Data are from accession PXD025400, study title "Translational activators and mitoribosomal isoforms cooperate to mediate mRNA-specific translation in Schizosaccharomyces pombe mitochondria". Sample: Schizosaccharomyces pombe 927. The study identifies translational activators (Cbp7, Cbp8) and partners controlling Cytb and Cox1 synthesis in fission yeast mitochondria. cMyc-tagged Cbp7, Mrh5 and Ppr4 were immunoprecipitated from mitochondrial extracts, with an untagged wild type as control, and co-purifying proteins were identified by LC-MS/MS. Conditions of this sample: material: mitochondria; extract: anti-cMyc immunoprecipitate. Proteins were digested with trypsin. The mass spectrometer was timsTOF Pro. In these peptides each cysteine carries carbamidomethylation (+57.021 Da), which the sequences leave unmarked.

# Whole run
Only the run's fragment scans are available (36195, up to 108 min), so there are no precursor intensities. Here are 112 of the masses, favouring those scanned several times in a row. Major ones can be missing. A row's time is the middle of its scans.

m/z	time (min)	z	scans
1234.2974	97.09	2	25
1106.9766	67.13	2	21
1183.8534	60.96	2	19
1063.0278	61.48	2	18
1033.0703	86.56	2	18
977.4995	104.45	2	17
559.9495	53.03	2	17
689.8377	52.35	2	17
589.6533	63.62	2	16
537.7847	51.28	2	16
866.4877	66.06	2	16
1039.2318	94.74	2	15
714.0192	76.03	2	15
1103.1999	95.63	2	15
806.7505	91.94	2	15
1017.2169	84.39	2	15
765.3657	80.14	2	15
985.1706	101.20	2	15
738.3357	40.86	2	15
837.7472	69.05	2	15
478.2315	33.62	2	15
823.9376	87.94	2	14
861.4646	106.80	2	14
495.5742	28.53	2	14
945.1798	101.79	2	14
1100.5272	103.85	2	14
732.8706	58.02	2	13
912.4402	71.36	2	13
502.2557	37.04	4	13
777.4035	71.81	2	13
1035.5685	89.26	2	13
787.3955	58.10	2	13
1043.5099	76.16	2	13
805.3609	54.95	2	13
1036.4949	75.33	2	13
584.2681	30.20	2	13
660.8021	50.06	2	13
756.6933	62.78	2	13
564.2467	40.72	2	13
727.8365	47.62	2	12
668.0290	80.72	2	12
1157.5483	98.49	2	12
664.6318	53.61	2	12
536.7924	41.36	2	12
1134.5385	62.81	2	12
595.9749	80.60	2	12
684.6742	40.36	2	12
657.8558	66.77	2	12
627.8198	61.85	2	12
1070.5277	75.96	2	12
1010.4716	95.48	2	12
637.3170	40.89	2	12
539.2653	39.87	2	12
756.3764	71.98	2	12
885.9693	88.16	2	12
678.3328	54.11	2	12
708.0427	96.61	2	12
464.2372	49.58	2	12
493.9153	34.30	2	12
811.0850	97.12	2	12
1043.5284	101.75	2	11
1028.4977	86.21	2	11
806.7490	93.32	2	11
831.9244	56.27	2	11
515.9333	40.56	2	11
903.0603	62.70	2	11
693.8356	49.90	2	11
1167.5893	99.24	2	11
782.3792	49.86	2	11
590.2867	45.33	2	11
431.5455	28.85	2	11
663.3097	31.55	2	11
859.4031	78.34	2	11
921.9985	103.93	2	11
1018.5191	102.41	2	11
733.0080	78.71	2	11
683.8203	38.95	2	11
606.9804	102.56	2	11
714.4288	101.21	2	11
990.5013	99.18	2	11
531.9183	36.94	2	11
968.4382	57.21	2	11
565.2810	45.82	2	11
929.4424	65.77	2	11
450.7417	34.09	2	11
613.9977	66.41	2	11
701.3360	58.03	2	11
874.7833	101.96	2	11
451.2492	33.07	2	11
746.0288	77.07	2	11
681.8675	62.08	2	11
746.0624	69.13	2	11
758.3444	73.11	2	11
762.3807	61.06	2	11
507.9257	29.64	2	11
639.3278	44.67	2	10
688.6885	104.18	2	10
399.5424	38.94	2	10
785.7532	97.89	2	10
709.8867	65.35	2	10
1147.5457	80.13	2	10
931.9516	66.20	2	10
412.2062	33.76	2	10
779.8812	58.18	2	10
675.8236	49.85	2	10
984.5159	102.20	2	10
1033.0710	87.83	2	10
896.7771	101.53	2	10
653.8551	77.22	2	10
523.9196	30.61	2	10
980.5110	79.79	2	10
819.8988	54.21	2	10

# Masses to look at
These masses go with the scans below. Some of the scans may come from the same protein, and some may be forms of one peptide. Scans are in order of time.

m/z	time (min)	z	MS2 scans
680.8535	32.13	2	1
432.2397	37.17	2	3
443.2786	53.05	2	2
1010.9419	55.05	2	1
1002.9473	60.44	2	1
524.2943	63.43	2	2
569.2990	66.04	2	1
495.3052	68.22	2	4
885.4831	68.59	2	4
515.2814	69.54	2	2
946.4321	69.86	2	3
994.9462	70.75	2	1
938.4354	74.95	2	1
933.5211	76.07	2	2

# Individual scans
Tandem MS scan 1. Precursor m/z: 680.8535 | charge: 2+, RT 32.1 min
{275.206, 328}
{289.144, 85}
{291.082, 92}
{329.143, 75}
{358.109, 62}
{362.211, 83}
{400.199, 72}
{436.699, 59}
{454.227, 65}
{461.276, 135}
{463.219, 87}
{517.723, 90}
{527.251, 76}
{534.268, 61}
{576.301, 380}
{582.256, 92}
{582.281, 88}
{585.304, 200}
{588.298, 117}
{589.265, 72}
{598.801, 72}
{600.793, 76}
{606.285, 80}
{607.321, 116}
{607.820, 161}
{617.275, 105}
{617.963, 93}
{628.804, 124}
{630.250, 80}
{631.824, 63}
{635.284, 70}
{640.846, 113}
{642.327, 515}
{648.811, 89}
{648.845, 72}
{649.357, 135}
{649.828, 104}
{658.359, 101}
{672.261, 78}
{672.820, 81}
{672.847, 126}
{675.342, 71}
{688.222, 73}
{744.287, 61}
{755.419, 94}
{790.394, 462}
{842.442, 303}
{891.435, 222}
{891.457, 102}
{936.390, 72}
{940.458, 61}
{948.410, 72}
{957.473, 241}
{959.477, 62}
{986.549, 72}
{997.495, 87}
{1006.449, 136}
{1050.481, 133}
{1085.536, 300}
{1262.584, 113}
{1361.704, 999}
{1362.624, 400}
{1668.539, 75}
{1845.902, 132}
Interpreted peaks:
y5 585.304
y6 642.327
y7 755.419
y8 842.442
y9 957.473
y10 1085.536
y11++ 607.321
b5 606.285
y9-NH3 940.458
y10-H2O++ 534.268
y11-NH3++ 598.801
b5-NH3 589.265
y11++ isotope 607.820
Possible sequences:
- FKQDSLGPNQAR, probability 99%
Source protein: SH3 domain-containing protein PJ696.02 (SPAPJ696.02, Q9URW6)

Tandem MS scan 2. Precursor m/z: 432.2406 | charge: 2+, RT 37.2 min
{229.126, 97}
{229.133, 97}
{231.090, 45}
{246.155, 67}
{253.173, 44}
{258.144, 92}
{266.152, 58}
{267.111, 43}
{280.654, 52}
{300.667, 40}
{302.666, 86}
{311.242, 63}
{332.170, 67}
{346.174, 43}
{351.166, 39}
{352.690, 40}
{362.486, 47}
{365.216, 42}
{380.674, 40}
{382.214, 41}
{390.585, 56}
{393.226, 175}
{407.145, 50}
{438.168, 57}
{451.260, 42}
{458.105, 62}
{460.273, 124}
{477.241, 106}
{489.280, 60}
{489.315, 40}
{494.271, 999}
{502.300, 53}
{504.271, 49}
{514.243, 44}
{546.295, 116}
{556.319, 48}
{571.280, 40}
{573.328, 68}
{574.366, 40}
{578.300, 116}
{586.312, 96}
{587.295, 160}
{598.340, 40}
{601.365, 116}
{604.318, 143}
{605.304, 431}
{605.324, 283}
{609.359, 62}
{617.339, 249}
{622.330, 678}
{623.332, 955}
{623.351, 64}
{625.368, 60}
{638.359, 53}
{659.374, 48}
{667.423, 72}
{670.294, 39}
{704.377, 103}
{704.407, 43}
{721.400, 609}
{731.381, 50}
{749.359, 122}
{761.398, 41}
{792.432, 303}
Interpreted peaks:
y2 246.155
y3 393.226
y4 494.271
y5 622.330
y6 721.400
y7 792.432
y2-NH3 229.126
y4-NH3 477.241
y5-H2O 604.318
y5-NH3 605.304
y5-H2O++ 302.666
y6-NH3 704.377
y6-NH3++ 352.690
Possible sequences:
- AAVQTFAR, probability 99%
Source protein: SH3 domain-containing protein PJ696.02 (SPAPJ696.02, Q9URW6)

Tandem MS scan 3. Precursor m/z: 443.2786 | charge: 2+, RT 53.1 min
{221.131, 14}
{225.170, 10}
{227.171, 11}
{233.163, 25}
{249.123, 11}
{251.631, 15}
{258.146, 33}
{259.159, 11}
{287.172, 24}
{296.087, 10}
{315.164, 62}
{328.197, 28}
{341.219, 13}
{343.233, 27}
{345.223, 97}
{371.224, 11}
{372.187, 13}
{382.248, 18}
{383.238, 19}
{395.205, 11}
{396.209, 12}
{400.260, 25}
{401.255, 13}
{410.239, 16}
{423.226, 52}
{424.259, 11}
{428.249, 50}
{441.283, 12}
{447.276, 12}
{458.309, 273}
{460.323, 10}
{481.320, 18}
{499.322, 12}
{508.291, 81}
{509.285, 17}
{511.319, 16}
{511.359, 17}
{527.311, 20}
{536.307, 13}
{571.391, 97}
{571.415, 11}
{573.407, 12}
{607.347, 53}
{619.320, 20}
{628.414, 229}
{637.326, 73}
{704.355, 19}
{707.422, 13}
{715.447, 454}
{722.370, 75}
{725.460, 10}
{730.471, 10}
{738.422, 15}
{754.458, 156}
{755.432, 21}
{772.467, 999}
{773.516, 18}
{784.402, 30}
Interpreted peaks:
y3 345.223
y4 458.309
y5 571.391
y6 628.414
y7 715.447
y8 772.467
b3 258.146
b4 315.164
b5 428.249
y3-NH3 328.197
y4-NH3 441.283
y8-H2O 754.458
y8-NH3 755.432
b5-H2O 410.239
a4 287.172
Possible sequences:
- IGSGLIVAR, probability 99%
Source protein: SH3 domain-containing protein PJ696.02 (SPAPJ696.02, Q9URW6)

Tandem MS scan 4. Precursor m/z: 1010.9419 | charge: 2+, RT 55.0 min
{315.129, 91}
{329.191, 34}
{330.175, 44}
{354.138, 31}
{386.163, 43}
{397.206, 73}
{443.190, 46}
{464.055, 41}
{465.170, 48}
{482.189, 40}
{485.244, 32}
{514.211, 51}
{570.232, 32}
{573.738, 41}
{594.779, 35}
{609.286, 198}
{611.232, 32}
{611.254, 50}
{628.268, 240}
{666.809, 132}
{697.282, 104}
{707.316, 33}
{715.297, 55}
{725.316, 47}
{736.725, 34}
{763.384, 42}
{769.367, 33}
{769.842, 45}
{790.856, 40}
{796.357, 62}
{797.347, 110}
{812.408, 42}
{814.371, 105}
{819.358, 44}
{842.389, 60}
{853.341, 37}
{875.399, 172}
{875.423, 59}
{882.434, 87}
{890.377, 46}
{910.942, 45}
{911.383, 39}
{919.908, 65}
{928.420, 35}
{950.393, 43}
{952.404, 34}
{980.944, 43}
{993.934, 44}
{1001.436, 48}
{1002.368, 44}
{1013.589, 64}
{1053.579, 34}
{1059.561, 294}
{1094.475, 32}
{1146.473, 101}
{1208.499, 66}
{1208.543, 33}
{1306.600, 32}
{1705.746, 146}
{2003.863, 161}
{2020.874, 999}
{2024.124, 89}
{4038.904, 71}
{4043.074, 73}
Interpreted peaks:
y3 397.206
y7 875.399
y12 1306.600
b3 315.129
b4 386.163
b5 443.190
b8 628.268
b9 715.297
b10 814.371
b12 928.420
b14 1146.473
y8-CH4SO 882.434
b8-NH3 611.232
b9-H2O 697.282
b10-H2O 796.357
b10-NH3 797.347
b12-NH3 911.383
precursor 2020.874
Possible sequences:
- NAEAGGGASVGGM[+15.9949]APM[+15.9949]FSYSK, probability 90%
Source protein: SH3 domain-containing protein PJ696.02 (SPAPJ696.02, Q9URW6)

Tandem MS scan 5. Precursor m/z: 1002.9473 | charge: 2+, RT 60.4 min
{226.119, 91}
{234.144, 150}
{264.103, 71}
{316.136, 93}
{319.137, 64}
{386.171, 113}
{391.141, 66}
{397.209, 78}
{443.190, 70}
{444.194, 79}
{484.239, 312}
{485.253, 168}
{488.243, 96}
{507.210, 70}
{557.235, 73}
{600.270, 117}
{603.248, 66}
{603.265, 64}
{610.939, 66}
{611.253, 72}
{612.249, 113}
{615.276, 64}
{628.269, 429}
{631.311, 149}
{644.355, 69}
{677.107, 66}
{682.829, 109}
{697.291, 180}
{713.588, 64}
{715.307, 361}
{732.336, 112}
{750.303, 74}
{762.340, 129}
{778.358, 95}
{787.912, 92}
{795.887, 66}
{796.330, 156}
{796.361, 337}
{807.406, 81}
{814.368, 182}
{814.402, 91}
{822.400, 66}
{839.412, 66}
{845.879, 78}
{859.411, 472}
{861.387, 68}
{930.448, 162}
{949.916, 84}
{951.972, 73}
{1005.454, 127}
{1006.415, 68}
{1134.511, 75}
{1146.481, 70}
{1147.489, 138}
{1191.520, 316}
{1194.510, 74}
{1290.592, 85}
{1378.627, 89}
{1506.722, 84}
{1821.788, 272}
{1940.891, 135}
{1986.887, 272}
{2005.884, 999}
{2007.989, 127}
Relative to scan 4, this peptide measures about 15.99 Da lighter. The peaks in common include that scan's b4, b5, b8, b9, b10, b14 and y3. Shifted by that mass: scan 4's y7 to 859.411, y12 to 1290.592.
Interpreted peaks:
y2 234.144
y3 397.209
y4 484.239
y5 631.311
y6 762.340
y7 859.411
y8 930.448
y10 1134.511
y11 1191.520
y12 1290.592
y18++ 845.879
b4 386.171
b5 443.190
b7 557.235
b8 628.269
b9 715.307
b10 814.368
b14 1146.481
b8-NH3 611.253
b9-H2O 697.291
b10-H2O 796.361
int M[+15.9949]AP 316.136
Possible sequences:
- NAEAGGGASVGGM[+15.9949]APMFSYSK, probability 99%
Source protein: SH3 domain-containing protein PJ696.02 (SPAPJ696.02, Q9URW6)

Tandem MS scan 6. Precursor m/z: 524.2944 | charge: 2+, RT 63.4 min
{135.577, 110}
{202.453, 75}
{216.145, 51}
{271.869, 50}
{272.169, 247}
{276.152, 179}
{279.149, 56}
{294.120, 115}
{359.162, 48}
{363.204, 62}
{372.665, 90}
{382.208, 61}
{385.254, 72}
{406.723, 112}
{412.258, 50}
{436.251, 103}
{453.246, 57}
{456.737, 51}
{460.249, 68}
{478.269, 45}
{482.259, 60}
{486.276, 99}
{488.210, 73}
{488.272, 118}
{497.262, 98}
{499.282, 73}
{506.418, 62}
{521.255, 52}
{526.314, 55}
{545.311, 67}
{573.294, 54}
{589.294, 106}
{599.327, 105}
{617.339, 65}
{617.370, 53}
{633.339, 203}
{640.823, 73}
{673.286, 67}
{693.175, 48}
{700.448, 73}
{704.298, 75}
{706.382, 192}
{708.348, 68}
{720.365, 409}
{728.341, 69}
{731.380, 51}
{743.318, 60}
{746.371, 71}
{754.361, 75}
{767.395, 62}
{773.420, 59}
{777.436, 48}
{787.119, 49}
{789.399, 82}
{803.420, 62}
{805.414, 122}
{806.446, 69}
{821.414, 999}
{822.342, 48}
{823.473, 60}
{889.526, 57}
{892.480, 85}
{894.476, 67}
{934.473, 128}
Interpreted peaks:
y2 272.169
y4 486.276
y5 633.339
y6 720.365
y7 821.414
y7-H2O 803.420
Possible sequences:
- ILTSFVDPR, probability 99%
Source protein: SH3 domain-containing protein PJ696.02 (SPAPJ696.02, Q9URW6)

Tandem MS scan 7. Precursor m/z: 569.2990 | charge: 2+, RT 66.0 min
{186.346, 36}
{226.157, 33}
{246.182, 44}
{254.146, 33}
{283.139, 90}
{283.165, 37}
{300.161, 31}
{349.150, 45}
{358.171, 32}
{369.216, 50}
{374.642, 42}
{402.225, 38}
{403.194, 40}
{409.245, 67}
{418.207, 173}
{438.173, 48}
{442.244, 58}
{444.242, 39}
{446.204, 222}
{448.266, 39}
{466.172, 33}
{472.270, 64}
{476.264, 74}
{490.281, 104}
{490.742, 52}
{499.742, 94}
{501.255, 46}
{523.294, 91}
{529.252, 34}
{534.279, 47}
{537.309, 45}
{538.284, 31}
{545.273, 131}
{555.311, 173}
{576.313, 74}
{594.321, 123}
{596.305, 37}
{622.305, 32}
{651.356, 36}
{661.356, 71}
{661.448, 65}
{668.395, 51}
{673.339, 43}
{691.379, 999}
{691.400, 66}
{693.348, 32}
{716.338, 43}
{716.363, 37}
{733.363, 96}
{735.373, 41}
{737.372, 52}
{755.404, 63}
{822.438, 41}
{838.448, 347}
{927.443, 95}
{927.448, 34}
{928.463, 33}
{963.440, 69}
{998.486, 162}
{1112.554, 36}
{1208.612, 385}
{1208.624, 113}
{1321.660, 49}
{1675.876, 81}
Interpreted peaks:
y2 246.182
y3 409.245
y4 523.294
y5 594.321
y6 691.379
y7 838.448
y8++ 476.264
b3 300.161
int PAN 283.139
int ANY 349.150
int PANY 446.204
int PANYV 545.273
Possible sequences:
- EGIFPANYVK, probability 99%
Source protein: SH3 domain-containing protein PJ696.02 (SPAPJ696.02, Q9URW6)

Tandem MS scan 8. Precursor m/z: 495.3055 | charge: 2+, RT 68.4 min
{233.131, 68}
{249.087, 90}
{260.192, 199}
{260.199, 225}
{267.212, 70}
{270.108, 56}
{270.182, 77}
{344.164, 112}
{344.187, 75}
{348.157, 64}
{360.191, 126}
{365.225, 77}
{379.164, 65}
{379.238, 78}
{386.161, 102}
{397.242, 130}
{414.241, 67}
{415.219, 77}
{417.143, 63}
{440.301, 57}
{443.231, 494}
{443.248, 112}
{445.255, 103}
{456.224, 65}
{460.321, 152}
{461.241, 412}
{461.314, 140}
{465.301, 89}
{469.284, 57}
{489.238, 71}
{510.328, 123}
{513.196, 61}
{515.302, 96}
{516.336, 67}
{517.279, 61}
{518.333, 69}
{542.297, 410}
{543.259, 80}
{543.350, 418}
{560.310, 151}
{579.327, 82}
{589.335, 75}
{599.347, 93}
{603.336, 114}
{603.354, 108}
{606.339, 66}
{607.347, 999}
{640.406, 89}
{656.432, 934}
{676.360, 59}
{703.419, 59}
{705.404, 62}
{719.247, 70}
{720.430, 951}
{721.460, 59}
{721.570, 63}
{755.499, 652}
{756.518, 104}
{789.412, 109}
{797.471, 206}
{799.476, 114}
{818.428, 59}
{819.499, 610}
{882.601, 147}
Interpreted peaks:
y2 260.199
y4 460.321
y5 607.347
y6 720.430
y7 819.499
b3 270.182
y5-CH4SO 543.350
y5-H2O 589.335
y6-CH4SO 656.432
y6-NH3 703.419
y7-CH4SO 755.499
int M[+15.9949]TV 348.157
int VIM[+15.9949]T 461.241
Possible sequences:
- GLVIM[+15.9949]TVLK, probability 99%
Source protein: SH3 domain-containing protein PJ696.02 (SPAPJ696.02, Q9URW6)

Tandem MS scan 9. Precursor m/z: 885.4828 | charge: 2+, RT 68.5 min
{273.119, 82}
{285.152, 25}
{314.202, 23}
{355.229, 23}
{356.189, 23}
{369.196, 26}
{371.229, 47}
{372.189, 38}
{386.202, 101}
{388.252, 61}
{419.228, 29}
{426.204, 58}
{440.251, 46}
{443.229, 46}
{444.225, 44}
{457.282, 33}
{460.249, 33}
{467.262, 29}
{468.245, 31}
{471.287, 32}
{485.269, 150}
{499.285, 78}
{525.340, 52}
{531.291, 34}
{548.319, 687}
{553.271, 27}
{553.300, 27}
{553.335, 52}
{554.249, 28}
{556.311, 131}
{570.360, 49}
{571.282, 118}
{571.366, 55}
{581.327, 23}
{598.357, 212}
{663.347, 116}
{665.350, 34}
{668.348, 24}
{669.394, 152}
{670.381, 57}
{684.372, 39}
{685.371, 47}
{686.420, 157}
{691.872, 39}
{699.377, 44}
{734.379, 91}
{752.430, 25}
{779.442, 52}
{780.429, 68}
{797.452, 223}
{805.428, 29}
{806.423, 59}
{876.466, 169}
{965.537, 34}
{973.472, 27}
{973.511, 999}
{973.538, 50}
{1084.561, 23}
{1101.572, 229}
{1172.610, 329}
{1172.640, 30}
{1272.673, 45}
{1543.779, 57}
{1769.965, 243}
Interpreted peaks:
y4 548.319
y5 663.347
y6 734.379
y7 805.428
y8 876.466
y9 973.511
y10 1101.572
y11 1172.610
y15 1543.779
b3 314.202
b4 371.229
b5 499.285
b6 598.357
b7 669.394
b8 797.452
b10 965.537
y4-NH3 531.291
y10-NH3 1084.561
b6-NH3 581.327
b8-H2O 779.442
b8-NH3 780.429
a6 570.360
precursor 1769.965
int SGQ 273.119
int SGQV 372.189
int LSGQ 386.202
Possible sequences:
- LLSGQVAQPAAADPLYR, probability 99%
Source protein: SH3 domain-containing protein PJ696.02 (SPAPJ696.02, Q9URW6)

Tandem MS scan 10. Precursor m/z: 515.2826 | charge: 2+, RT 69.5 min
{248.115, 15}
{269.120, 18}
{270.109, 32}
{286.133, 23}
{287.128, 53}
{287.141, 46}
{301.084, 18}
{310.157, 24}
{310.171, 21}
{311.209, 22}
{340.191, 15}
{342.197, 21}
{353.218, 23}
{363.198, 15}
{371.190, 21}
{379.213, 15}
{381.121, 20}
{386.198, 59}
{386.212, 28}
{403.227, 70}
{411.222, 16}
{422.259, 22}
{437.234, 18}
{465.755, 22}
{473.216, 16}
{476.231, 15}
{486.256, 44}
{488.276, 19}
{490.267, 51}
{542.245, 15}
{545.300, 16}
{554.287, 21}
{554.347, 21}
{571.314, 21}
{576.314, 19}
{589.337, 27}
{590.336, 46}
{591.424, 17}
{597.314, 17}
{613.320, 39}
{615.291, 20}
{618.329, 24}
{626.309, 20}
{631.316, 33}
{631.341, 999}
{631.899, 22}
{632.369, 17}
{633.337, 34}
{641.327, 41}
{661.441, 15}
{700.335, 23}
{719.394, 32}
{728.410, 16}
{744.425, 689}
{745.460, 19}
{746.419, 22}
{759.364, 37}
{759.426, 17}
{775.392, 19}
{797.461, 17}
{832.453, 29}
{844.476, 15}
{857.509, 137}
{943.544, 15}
Interpreted peaks:
y3 403.227
y5 631.341
y6 744.425
y7 857.509
y3-NH3 386.198
y5-H2O 613.320
Possible sequences:
- GDIIDIVER, probability 99%
Source protein: SH3 domain-containing protein PJ696.02 (SPAPJ696.02, Q9URW6)

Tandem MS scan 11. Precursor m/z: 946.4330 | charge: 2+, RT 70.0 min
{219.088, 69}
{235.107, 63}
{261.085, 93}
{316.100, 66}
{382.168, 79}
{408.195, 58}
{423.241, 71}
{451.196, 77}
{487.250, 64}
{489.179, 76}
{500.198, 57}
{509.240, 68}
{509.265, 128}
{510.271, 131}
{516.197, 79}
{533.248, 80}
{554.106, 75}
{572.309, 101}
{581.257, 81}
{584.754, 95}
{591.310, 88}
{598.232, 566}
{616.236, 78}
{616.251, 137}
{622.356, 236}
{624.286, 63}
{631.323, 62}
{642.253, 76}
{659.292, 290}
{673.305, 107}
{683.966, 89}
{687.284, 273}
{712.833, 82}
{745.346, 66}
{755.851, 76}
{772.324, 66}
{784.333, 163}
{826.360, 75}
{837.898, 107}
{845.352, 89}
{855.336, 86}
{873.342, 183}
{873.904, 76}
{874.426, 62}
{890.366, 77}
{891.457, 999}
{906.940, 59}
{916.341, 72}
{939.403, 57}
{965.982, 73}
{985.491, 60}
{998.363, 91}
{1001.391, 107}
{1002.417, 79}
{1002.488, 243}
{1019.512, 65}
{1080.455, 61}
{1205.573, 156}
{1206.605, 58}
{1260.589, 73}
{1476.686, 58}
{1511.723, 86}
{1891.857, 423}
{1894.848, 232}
Interpreted peaks:
y4 509.265
y5 622.356
y8 891.457
y9 1019.512
y9++ 510.271
y11 1205.573
y14++ 755.851
b5 616.236
b6 687.284
b8 873.342
b9 1001.391
y8-NH3 874.426
y9-NH3 1002.488
b5-H2O 598.232
b8-H2O 855.336
b10-H2O 1080.455
a8 845.352
precursor 1891.857
int SF 235.107
Possible sequences:
- AM[+15.9949]YSFAGEQPGDLSFQK, probability 90%
Source protein: SH3 domain-containing protein PJ696.02 (SPAPJ696.02, Q9URW6)

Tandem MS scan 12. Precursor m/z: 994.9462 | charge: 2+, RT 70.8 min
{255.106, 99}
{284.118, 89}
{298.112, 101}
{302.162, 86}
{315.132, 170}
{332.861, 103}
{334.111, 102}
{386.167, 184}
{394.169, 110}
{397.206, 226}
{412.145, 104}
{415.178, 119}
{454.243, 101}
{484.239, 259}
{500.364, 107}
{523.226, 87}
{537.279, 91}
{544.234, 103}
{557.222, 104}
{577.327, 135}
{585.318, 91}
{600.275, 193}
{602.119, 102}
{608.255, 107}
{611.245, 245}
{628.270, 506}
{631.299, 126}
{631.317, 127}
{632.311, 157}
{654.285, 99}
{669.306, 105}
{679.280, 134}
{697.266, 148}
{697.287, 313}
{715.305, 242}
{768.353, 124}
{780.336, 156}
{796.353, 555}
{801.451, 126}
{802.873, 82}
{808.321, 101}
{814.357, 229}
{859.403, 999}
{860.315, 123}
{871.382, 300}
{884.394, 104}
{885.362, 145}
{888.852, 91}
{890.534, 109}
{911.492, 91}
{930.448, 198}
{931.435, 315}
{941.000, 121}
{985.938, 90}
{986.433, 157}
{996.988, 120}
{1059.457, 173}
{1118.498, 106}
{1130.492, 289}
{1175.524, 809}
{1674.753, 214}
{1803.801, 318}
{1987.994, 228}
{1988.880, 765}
Against scan 5, this peptide measures about 16.00 Da lighter. The peaks in common include that scan's b8, b9, b10, y3, y4, y5, y7 and y8. Moved by the same mass: scan 5's b14 to 1130.492, y10 to 1118.498, y11 to 1175.524.
Interpreted peaks:
y3 397.206
y4 484.239
y5 631.317
y7 859.403
y8 930.448
y10 1118.498
y11 1175.524
y18 1674.753
y19 1803.801
b3 315.132
b4 386.167
b7 557.222
b8 628.270
b9 715.305
b10 814.357
b11 871.382
b13 1059.457
b14 1130.492
b8-NH3 611.245
b9-H2O 697.287
b10-H2O 796.353
a8 600.275
precursor-H2O++ 985.938
precursor-NH3++ 986.433
precursor 1988.880
Possible sequences:
- NAEAGGGASVGGMAPMFSYSK, probability 99%
Source protein: SH3 domain-containing protein PJ696.02 (SPAPJ696.02, Q9URW6)

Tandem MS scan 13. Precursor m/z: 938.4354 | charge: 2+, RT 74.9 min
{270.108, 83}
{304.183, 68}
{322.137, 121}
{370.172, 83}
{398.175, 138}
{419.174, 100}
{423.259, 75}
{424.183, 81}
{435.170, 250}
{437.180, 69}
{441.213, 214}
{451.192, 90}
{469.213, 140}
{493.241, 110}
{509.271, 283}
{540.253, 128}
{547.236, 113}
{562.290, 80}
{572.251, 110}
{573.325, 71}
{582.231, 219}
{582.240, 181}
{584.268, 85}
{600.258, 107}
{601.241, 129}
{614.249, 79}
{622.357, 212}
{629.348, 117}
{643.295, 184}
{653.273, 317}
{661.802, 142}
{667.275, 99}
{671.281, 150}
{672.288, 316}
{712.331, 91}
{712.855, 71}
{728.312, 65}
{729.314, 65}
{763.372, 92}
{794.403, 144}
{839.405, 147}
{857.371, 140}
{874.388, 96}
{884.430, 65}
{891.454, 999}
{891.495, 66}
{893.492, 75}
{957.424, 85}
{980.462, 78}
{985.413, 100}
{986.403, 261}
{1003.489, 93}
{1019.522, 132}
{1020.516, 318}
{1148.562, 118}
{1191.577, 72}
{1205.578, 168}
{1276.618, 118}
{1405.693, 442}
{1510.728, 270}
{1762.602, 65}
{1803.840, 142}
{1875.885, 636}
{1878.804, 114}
Against scan 11, the neutral mass is about 16.00 Da lighter. Shared peaks include that scan's y4, y5, y8, y9 and y11. Shifted by that mass: scan 11's b6 to 671.281, b9 to 985.413.
Interpreted peaks:
y4 509.271
y5 622.357
y7 794.403
y8 891.454
y9 1019.522
y10 1148.562
y11 1205.578
y12 1276.618
y14 1510.728
b5 600.258
b6 671.281
b7 728.312
b9 985.413
y13-H2O 1405.693
b4-H2O 435.170
b5-H2O 582.240
b6-H2O 653.273
a5 572.251
a6 643.295
int PGD 270.108
int YSF 398.175
Possible sequences:
- AMYSFAGEQPGDLSFQK, probability 99%
Source protein: SH3 domain-containing protein PJ696.02 (SPAPJ696.02, Q9URW6)

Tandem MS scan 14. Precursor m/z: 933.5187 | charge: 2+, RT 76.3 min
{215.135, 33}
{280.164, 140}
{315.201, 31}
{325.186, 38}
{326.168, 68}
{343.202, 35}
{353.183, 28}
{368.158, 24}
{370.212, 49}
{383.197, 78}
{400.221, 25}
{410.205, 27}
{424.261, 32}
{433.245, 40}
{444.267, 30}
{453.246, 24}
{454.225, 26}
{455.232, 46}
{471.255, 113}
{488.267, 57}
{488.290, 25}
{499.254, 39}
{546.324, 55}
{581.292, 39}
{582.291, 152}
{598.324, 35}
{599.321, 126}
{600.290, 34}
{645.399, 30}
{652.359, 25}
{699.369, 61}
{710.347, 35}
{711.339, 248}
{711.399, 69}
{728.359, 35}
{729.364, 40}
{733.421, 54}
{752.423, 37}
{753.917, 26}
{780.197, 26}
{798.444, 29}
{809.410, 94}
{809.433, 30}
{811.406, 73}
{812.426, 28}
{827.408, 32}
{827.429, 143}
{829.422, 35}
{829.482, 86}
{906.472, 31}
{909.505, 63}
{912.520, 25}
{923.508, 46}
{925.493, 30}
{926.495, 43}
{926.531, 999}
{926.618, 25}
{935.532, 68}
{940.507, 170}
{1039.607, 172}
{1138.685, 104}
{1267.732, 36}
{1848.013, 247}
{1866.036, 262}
Interpreted peaks:
y4 433.245
y5 546.324
y6 645.399
y8 829.482
y9 926.531
y10 1039.607
y11 1138.685
y12 1267.732
b3 343.202
b4 400.221
b5 471.255
b6 599.321
b7 728.359
b8 827.429
b9 940.507
y9-NH3 909.505
y15-NH3++ 753.917
b3-H2O 325.186
b3-NH3 326.168
b4-NH3 383.197
b5-H2O 453.246
b5-NH3 454.225
b6-NH3 582.291
b7-H2O 710.347
b7-NH3 711.339
b8-H2O 809.410
a3 315.201
a9 912.520
precursor 1866.036
int LGAQ 370.212
Possible sequences:
- QTLGAQEVIPPSVLTNAK, probability 99%
Source protein: SH3 domain-containing protein PJ696.02 (SPAPJ696.02, Q9URW6)

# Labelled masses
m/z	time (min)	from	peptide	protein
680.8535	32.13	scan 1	FKQDSLGPNQAR	SPAPJ696.02
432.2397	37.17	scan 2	AAVQTFAR	SPAPJ696.02
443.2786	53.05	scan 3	IGSGLIVAR	SPAPJ696.02
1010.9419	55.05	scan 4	NAEAGGGASVGGM[+15.9949]APM[+15.9949]FSYSK	SPAPJ696.02
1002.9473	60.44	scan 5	NAEAGGGASVGGM[+15.9949]APMFSYSK	SPAPJ696.02
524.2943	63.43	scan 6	ILTSFVDPR	SPAPJ696.02
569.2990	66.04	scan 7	EGIFPANYVK	SPAPJ696.02
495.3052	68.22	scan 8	GLVIM[+15.9949]TVLK	SPAPJ696.02
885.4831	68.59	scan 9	LLSGQVAQPAAADPLYR	SPAPJ696.02
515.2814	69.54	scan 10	GDIIDIVER	SPAPJ696.02
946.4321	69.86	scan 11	AM[+15.9949]YSFAGEQPGDLSFQK	SPAPJ696.02
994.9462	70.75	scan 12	NAEAGGGASVGGMAPMFSYSK	SPAPJ696.02
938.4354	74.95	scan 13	AMYSFAGEQPGDLSFQK	SPAPJ696.02
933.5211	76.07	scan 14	QTLGAQEVIPPSVLTNAK	SPAPJ696.02

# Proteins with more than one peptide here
- Scans 1, 2, 3, 4, 5, 6, 7, 8, 9, 10, 11, 12, 13 and 14: 11 peptides of SH3 domain-containing protein PJ696.02 (SPAPJ696.02, Q9URW6). These scans cover residues 21-56, 65-73, 111-118, 138-158, 193-209, 366-403 and 419-428 of its 430 residues.